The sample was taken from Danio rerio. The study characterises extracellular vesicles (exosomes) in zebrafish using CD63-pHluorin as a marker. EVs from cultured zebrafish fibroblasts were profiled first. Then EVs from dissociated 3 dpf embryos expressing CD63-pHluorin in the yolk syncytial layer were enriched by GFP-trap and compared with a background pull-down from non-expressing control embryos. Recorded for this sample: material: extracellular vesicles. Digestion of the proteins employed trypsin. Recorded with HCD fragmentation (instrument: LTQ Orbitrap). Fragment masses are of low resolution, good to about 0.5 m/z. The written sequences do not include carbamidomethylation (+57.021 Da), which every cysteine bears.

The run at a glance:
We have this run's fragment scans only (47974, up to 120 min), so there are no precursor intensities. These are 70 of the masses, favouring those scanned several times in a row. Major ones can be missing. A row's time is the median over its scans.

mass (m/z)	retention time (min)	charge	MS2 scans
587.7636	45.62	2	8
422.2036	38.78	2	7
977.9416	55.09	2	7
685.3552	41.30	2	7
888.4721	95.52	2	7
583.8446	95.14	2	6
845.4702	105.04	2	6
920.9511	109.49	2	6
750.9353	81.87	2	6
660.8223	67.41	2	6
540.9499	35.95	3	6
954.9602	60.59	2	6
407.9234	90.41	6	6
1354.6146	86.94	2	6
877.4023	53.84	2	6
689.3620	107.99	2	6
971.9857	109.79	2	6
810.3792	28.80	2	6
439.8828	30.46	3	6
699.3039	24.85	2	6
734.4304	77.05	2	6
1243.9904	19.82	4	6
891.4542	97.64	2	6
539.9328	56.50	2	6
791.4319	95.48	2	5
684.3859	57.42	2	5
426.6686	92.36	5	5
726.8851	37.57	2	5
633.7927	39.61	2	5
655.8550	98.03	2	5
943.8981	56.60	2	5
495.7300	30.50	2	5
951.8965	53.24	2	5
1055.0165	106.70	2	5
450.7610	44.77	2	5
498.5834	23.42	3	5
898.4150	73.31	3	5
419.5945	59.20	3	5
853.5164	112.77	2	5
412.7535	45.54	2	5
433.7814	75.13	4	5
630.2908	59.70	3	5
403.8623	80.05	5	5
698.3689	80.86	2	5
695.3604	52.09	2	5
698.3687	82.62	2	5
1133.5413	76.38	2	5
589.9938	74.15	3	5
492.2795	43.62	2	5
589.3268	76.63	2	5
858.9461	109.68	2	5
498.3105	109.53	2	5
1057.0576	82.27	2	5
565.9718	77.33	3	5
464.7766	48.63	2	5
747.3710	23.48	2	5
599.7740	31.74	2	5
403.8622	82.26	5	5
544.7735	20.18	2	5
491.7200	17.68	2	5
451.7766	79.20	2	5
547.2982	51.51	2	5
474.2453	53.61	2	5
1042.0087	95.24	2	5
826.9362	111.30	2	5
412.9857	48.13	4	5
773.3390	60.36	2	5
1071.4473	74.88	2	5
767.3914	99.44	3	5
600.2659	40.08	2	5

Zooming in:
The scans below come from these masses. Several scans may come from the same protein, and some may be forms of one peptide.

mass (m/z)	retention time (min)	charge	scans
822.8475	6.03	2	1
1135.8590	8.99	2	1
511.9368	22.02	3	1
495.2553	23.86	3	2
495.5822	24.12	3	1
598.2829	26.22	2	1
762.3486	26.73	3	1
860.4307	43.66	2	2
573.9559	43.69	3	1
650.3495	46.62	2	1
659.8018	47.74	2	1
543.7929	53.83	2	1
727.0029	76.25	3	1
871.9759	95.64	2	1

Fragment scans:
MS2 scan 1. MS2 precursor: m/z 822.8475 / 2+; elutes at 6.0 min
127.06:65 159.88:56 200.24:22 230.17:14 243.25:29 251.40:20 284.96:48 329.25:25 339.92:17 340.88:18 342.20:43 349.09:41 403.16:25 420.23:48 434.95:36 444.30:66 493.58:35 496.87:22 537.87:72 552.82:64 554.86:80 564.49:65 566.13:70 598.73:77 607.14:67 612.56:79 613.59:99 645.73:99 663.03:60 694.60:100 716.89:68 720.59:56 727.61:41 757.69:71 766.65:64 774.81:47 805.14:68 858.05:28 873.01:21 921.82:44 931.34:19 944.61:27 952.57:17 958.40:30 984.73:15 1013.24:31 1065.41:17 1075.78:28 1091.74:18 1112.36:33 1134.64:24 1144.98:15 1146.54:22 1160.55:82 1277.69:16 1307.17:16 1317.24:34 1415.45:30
Explained peaks: none
Sequence: unknown

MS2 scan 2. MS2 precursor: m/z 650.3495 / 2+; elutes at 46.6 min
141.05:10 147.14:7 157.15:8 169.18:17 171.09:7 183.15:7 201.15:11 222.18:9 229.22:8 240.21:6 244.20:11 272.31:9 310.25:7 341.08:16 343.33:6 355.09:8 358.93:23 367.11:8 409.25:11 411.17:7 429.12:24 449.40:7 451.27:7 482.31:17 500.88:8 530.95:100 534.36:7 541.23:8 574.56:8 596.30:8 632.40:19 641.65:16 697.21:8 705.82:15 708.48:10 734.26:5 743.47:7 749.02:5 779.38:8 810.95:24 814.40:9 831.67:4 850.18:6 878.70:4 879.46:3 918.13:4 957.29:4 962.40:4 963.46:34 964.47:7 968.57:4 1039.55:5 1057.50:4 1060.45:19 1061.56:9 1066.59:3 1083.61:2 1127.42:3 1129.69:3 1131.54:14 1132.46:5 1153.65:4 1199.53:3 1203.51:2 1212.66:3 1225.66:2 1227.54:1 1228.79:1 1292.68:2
Explained peaks: 147.14: y1+ +K; 310.25: y2+ +Y; 411.17: y3+ +T; 708.48: y6+ +PTV; 779.38: y7+ +A; 963.46: y9+ +PS; 482.31: y9++; 1060.45: y10+ +P; 530.95: y10++; 1131.54: y11+ +A; 169.18: b2+ +AP; 240.21: b3+ +A; 1153.65: b12+; 222.18: b3-H2O+; 141.05: a2+; 964.47: y9+ isotope; 1061.56: y10+ isotope; 1132.46: y11+ isotope
Sequence: APAPPSAPTVTYK - high

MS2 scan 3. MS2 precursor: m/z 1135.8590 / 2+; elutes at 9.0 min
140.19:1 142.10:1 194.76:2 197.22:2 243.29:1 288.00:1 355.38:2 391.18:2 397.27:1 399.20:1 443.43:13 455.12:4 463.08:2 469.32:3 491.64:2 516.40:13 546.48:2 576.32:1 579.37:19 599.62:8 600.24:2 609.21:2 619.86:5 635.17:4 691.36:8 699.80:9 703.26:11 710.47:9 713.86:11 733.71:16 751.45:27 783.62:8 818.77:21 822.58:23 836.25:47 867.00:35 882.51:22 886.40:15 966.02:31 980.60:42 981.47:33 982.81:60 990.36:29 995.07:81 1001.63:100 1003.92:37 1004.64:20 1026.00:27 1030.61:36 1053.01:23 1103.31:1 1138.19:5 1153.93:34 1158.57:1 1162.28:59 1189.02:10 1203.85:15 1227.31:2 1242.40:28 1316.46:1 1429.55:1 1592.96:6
Explained peaks: none
Sequence: unidentified

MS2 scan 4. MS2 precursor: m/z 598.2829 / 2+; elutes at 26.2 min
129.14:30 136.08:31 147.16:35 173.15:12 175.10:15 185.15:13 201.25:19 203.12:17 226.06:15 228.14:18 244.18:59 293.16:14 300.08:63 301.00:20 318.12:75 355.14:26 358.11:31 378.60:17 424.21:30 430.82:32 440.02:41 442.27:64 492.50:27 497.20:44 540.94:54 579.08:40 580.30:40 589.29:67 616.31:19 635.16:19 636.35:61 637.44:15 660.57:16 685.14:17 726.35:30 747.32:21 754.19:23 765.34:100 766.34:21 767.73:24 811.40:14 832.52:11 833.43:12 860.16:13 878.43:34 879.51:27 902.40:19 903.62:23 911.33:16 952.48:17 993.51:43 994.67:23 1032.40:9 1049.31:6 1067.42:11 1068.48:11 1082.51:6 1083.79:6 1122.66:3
Explained peaks: 147.16: y1+ +K; 244.18: y2+ +P; 442.27: y4+ +PT; 636.35: y6+ +GH; 765.34: y7+ +E; 878.43: y8+ +L; 440.02: y8++; 993.51: y9+ +D; 497.20: y9++; 540.94: y10++ +S; 203.12: b2+ +DS; 318.12: b3+ +D; 754.19: b7+; 952.48: b9+ +PT; 1049.31: b10+ +P; 129.14: y1-H2O+; 185.15: b2-H2O+; 300.08: b3-H2O+; 833.43: b8-H2O+; 175.10: a2+; 589.29: precursor-H2O++; 637.44: y6+ isotope; 766.34: y7+ isotope; 994.67: y9+ isotope
Sequence: DSDLEGHPTPK - very high

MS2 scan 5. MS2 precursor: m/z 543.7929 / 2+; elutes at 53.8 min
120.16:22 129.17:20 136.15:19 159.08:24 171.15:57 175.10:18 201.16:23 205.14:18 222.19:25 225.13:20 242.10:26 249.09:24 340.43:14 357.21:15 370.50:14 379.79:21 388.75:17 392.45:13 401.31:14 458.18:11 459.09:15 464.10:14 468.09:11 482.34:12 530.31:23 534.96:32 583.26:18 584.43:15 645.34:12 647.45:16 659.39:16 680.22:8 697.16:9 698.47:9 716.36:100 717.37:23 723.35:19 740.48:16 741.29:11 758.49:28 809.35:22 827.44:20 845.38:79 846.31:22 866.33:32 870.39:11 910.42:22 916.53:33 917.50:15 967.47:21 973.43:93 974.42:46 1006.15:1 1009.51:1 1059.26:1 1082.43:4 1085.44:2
Explained peaks: 175.10: y1+ +R; 401.31: y3+ +LI; 530.31: y4+ +E; 659.39: y5+ +E; 716.36: y6+ +G; 845.38: y7+ +E; 916.53: y8+ +A; 973.43: y9+ +G; 171.15: b2+ +LG; 242.10: b3+ +A; 827.44: y7-H2O+; 534.96: precursor-H2O++; 717.37: y6+ isotope; 846.31: y7+ isotope; 917.50: y8+ isotope; 974.42: y9+ isotope
Sequence: LGAEGEELIR - very high

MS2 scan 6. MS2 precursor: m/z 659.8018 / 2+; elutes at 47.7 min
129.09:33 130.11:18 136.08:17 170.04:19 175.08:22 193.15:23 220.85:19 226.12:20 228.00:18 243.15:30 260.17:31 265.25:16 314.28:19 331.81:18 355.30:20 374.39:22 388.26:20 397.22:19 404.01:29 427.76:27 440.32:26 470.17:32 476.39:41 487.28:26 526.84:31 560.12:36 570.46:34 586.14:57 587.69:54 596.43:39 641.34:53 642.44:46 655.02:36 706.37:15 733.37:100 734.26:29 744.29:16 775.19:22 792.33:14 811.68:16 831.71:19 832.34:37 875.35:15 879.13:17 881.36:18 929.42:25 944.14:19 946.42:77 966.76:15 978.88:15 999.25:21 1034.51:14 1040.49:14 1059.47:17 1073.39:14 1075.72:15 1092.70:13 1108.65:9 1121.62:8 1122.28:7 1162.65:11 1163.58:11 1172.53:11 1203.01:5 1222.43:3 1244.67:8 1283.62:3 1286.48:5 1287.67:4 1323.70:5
Explained peaks: 175.08: y1+ +R; 586.14: y4+ +NCH; 832.34: y6+ +VF; 946.42: y7+ +N; 1059.47: y8+ +L; 260.17: b3+ +GDS; 487.28: b5+ +LN; 929.42: y7-NH3+; 1244.67: y10-NH3+; 355.30: b4-H2O+; 470.17: b5-NH3+; 733.37: y5+ or b7+
Sequence: GDSLNVFNCHR - very high

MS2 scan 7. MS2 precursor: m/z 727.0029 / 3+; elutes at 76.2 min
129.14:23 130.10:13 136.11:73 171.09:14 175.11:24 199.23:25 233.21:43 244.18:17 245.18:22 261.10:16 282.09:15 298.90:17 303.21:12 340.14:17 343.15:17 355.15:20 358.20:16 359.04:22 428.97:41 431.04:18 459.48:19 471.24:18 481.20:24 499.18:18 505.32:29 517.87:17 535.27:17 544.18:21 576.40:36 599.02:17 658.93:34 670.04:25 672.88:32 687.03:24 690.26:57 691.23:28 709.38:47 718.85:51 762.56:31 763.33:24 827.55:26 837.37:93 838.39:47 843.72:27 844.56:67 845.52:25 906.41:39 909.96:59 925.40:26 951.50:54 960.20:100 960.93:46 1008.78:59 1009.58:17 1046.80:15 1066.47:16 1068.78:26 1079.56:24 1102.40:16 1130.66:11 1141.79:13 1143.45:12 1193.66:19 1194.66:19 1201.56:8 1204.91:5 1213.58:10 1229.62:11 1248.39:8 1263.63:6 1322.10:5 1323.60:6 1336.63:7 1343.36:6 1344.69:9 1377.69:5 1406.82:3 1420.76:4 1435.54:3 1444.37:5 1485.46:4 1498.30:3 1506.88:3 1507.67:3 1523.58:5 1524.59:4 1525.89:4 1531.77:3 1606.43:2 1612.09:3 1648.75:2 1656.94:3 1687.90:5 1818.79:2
Explained peaks: 175.11: y1+ +R; 303.21: y2+ +Q; 576.40: y4+ +CI; 690.26: y5+ +N; 837.37: y6+ +F; 1193.66: y9+ +DQI; 718.85: y11++ +DK; 1523.58: y12+ +S; 762.56: y12++; 843.72: y13++ +Y; 960.20: y15++ +TM; 1008.78: y16++ +P; 672.88: y16+++; 261.10: b2+ +YP; 1229.62: b10+; 233.21: a2+; 136.11: imm. Y; 691.23: y5+ isotope; 838.39: y6+ isotope; 1524.59: y12+ isotope
Sequence: YPTMYSDKDQIFNCIQR - very high

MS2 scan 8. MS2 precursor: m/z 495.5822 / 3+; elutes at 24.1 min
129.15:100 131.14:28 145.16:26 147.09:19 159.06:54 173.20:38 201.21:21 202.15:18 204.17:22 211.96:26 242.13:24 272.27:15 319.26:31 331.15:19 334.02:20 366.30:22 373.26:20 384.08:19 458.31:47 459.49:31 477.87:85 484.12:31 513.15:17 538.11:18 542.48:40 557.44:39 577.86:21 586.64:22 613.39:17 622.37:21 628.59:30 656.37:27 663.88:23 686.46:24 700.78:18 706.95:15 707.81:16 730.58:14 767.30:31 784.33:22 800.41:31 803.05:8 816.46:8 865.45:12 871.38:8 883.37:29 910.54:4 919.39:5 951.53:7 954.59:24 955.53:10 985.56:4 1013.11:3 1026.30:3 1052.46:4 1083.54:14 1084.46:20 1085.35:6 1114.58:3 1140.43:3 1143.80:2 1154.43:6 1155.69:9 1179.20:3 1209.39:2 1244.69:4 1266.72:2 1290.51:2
Explained peaks: 147.09: y1+ +K; 204.17: y2+ +G; 319.26: y3+ +N(deam); 557.44: y5+ +TH; 656.37: y6+ +V; 784.33: y7+ +Q; 883.37: y8+ +V; 954.59: y9+ +A; 477.87: y9++; 1083.54: y10+ +E; 542.48: y10++; 1154.43: y11+ +A; 577.86: y11++; 628.59: y12++ +T; 663.88: y13++ +A; 707.81: y14++ +S; 159.06: b2+ +AS; 331.15: b4+ +AT; 129.15: y1-H2O+; 865.45: y8-H2O+; 513.15: b6-H2O+; 910.54: b10-H2O+; 131.14: a2+; 955.53: y9+ isotope
Sequence: ASATAEAVQVTHN(deam)GK - very high

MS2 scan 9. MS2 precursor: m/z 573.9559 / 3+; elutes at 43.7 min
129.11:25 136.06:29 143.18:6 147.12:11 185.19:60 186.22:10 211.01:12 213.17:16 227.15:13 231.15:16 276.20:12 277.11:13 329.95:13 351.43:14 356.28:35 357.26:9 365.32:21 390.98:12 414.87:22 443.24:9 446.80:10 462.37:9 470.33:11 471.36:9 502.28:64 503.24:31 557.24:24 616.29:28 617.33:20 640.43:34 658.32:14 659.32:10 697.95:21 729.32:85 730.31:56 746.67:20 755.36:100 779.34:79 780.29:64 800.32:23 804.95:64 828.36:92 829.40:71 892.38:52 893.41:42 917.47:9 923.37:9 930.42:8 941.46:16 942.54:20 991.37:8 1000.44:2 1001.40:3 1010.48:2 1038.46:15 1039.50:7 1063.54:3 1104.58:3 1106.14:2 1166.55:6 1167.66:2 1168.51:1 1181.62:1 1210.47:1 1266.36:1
Explained peaks: 147.12: y1+ +K; 276.20: y2+ +E; 502.28: y4+ +PE; 616.29: y5+ +N; 779.34: y6+ +Y; 892.38: y7+ +I; 446.80: y7++; 991.37: y8+ +V; 557.24: b5+; 329.95: b6++ +T; 729.32: b7+ +A; 365.32: b7++; 828.36: b8+ +V; 414.87: b8++; 941.46: b9+ +I; 1104.58: b10+ +Y; 129.11: y1-H2O+; 356.28: b7-H2O++; 462.37: b9-H2O++; 658.32: b6+ or b12++; 136.06: imm. Y
Sequence: TSRPDTAVIYNPEEK - very high

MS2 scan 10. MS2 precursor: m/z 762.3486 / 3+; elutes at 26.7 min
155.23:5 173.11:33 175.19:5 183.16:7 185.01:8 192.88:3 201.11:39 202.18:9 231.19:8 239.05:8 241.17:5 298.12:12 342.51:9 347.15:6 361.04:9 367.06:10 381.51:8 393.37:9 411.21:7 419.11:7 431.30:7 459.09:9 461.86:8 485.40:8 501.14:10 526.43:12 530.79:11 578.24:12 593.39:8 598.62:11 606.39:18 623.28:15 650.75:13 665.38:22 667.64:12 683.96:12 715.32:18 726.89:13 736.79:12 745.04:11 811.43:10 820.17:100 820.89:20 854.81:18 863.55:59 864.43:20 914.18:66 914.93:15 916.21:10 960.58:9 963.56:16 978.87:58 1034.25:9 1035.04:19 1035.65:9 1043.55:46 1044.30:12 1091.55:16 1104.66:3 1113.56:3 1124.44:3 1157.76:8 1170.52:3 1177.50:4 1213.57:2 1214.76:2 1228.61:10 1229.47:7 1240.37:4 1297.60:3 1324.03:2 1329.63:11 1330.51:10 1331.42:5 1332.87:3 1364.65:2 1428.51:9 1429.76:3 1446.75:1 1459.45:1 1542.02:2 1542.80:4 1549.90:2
Explained peaks: 175.19: y1+ +R; 963.56: y8+; 1091.55: y9+ +Q; 1228.61: y10+ +H; 1329.63: y11+ +T; 665.38: y11++; 1428.51: y12+ +V; 715.32: y12++; 820.17: y14++ +PL; 863.55: y15++ +S; 914.18: y16++ +T; 978.87: y17++ +E; 201.11: b2+ +AE; 459.09: b4+ +EE; 1034.25: y18-H2O++; 183.16: b2-H2O+; 173.11: a2+; 431.30: a4+; 1229.47: y10+ isotope; 1330.51: y11+ isotope
Sequence: AEEETSPLVTHQNQEENSSR - very high

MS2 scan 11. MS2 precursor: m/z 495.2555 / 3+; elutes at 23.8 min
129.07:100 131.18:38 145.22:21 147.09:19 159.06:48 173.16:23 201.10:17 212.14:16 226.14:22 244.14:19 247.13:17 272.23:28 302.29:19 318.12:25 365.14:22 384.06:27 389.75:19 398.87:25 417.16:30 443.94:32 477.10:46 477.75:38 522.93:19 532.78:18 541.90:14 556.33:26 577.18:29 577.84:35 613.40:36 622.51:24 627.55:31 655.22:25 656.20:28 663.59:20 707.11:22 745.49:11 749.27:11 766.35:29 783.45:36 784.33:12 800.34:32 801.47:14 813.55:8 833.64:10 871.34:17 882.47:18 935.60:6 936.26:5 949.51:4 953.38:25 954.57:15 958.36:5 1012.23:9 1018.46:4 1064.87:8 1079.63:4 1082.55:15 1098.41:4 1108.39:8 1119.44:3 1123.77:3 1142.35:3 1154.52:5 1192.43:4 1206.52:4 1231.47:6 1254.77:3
Relative to scan 8, this peptide measures about 0.98 Da lighter. The peaks in common include scan 8's b2+, y1+ and y13++.
Explained peaks: 147.09: y1+ +K; 318.12: y3+ +NG; 556.33: y5+ +TH; 655.22: y6+ +V; 783.45: y7+ +Q; 882.47: y8+ +V; 953.38: y9+ +A; 477.10: y9++; 1082.55: y10+ +E; 541.90: y10++; 577.18: y11++ +A; 1254.77: y12+ +T; 627.55: y12++; 663.59: y13++ +A; 707.11: y14++ +S; 159.06: b2+ +AS; 129.07: y1-H2O+; 766.35: y7-NH3+; 935.60: y9-H2O+; 532.78: y10-H2O++; 212.14: b3-H2O+; 131.18: a2+; 784.33: y7+ isotope; 954.57: y9+ isotope
Sequence: ASATAEAVQVTHNGK - very high

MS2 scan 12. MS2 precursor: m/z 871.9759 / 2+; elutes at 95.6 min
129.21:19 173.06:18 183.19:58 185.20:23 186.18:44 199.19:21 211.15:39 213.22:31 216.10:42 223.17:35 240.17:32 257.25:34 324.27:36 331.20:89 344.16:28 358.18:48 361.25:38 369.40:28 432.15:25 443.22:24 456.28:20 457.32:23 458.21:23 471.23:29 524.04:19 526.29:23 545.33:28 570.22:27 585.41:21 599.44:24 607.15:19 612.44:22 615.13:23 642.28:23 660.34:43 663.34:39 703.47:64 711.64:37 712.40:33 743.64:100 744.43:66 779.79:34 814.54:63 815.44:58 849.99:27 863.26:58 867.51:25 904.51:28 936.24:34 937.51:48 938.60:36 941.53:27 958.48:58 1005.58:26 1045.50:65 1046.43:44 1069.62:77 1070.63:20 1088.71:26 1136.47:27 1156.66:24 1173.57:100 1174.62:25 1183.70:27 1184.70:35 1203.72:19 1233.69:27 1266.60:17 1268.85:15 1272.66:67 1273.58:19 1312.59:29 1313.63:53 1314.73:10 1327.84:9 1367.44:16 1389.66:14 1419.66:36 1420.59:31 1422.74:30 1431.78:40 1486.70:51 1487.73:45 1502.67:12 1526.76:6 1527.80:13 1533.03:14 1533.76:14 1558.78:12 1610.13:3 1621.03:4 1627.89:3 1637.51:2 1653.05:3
Explained peaks: 432.15: y3+ +QER; 660.34: y5+ +EV; 958.48: y8+ +ANL; 1045.50: y9+ +S; 1173.57: y10+ +Q; 1272.66: y11+ +V; 1419.66: y12+ +F; 211.15: b2+ +LP; 324.27: b3+ +L; 471.23: b4+ +F; 570.22: b5+ +V; 642.28: y5-H2O+; 941.53: y8-NH3+; 1422.74: b13-NH3+; 183.19: a2+; 443.22: a4+; 863.26: precursor-H2O++; 1046.43: y9+ isotope; 1174.62: y10+ isotope; 1273.58: y11+ isotope; 1420.59: y12+ isotope
Sequence: LPLFVQSANLEVQER - very high

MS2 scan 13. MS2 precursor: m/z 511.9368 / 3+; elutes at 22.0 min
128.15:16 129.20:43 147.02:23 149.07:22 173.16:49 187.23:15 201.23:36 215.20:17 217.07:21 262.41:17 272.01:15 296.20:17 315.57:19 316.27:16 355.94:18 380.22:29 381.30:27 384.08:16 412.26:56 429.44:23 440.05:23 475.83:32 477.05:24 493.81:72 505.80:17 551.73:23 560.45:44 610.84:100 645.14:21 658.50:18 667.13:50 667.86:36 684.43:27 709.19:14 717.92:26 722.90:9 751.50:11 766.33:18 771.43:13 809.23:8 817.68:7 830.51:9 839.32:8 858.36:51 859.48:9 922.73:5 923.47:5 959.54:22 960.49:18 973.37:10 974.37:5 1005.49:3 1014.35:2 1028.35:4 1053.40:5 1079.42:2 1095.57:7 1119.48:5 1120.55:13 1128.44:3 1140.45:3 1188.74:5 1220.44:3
Explained peaks: 147.02: y1+ +K; 412.26: y4+ +PPA; 684.43: y7+ +GSK; 771.43: y8+ +S; 858.36: y9+ +S; 959.54: y10+ +T; 1119.48: y11+ +C; 560.45: y11++; 1220.44: y12+ +T; 667.13: y13++ +L; 717.92: y14++ +T; 201.23: b2+ +VT; 129.20: y1-H2O+; 296.20: b3-H2O+; 173.16: a2+; 859.48: y9+ isotope
Sequence: VTLTCTSSGSKPPAK - very high

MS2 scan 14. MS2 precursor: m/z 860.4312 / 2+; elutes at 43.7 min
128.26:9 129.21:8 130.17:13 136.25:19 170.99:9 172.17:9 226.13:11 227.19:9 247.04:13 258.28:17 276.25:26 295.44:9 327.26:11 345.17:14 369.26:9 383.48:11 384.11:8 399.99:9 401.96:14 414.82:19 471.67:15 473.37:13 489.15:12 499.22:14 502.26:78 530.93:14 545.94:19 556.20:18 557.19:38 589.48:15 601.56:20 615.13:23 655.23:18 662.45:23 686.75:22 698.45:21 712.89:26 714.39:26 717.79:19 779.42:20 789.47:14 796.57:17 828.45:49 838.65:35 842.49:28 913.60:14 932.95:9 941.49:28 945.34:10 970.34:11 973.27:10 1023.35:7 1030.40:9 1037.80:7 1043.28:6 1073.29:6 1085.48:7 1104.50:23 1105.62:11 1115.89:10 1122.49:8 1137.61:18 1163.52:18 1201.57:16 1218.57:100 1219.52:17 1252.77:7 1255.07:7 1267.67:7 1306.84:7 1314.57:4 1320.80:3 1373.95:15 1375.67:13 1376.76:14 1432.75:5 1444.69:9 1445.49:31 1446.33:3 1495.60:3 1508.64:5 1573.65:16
The same neutral mass as scan 9, at another charge and at about the same time. Shared peaks include scan 9's b5+, b8+, b8++, b9+, b10+, y2+, y4+ and y6+.
Explained peaks: 276.25: y2+ +EK; 502.26: y4+ +PE; 779.42: y6+ +YN; 1163.52: y10+; 1375.67: y12+ +PD; 345.17: b3+ +TSR; 557.19: b5+ +PD; 828.45: b8+ +TAV; 414.82: b8++; 941.49: b9+ +I; 1104.50: b10+ +Y; 1218.57: b11+ +N; 1444.69: b13+ +PE; 1573.65: b14+ +E; 170.99: b2-H2O+; 327.26: b3-H2O+; 1201.57: b11-NH3+; 136.25: imm. Y; 1105.62: b10+ isotope; 1219.52: b11+ isotope
Sequence: TSRPDTAVIYNPEEK - very high

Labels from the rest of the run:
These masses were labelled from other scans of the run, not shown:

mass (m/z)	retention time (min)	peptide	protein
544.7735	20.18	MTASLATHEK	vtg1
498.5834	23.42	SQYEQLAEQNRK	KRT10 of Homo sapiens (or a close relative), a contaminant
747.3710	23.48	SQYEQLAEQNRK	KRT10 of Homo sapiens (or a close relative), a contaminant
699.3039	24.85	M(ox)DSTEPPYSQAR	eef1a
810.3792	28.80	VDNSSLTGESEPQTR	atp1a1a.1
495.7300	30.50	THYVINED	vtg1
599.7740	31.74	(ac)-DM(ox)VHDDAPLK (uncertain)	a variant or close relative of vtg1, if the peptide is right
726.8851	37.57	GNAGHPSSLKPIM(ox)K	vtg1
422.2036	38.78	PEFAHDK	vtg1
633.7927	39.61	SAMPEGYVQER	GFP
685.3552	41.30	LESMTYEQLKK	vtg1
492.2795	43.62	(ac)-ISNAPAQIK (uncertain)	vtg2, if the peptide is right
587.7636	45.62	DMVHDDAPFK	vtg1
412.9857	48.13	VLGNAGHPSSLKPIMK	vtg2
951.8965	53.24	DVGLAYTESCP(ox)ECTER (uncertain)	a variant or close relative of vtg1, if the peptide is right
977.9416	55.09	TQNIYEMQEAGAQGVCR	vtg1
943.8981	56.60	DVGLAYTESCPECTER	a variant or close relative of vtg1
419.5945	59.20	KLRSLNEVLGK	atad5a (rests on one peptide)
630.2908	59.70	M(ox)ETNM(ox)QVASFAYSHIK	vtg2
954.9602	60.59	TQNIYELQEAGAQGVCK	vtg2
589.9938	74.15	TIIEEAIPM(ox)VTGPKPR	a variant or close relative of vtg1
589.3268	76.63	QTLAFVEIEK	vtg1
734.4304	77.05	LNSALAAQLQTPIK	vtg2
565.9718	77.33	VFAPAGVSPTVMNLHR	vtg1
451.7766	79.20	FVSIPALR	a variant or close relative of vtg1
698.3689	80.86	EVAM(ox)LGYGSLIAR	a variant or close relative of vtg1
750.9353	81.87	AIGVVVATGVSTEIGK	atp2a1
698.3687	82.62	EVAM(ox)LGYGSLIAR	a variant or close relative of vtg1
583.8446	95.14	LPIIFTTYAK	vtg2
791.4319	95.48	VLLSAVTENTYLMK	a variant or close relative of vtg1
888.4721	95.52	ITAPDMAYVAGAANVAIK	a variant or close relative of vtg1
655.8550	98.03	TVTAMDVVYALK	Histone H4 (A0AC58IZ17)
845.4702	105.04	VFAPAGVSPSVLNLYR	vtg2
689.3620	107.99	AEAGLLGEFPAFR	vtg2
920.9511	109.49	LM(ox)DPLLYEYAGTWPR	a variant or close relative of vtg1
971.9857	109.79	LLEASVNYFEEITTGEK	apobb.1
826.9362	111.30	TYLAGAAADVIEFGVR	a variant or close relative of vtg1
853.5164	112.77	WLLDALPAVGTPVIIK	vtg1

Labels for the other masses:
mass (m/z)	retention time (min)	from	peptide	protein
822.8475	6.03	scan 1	unknown	-
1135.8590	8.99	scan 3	unknown	-
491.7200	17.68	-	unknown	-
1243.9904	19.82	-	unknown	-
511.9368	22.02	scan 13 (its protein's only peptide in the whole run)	VTLTCTSSGSKPPAK	cadm3 (rests on one peptide)
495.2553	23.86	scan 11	ASATAEAVQVTHNGK	fap
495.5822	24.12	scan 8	ASATAEAVQVTHN(deam)GK	fap
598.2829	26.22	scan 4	DSDLEGHPTPK	tktb
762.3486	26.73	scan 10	AEEETSPLVTHQNQEENSSR	slc1a4
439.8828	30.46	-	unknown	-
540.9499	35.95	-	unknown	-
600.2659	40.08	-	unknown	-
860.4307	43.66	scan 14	TSRPDTAVIYNPEEK	tktb
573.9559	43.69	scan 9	TSRPDTAVIYNPEEK	tktb
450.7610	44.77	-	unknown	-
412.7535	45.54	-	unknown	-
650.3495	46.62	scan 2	APAPPSAPTVTYK	canx
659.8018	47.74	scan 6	GDSLNVFNCHR	stra6
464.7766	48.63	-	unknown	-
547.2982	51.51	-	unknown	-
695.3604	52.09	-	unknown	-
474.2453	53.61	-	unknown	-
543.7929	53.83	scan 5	LGAEGEELIR	slc1a4
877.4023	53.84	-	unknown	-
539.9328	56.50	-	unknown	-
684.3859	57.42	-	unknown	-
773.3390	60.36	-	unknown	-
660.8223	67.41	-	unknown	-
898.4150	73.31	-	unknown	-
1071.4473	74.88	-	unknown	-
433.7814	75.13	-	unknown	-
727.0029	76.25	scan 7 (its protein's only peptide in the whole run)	YPTMYSDKDQIFNCIQR	mgst3b (rests on one peptide)
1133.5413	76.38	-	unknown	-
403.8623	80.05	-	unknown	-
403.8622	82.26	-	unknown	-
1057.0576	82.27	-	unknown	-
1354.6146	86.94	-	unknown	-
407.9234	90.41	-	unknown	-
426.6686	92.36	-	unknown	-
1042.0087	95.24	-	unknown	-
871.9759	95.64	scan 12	LPLFVQSANLEVQER	ap3d1
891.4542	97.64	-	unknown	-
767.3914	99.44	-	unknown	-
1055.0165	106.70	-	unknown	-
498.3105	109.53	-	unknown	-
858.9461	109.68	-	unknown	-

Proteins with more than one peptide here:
- Scans 4, 9 and 14: 2 peptides of transketolase (tktb, Q6PHI8). These scans cover residues 103-113 and 475-489 of its 625 residues.
- Scans 5 and 10: 2 peptides of Neutral amino acid transporter A isoform X1 (slc1a4, A0ACD6B5C4). These scans cover residues 237-246 and 507-526 of its 539 residues.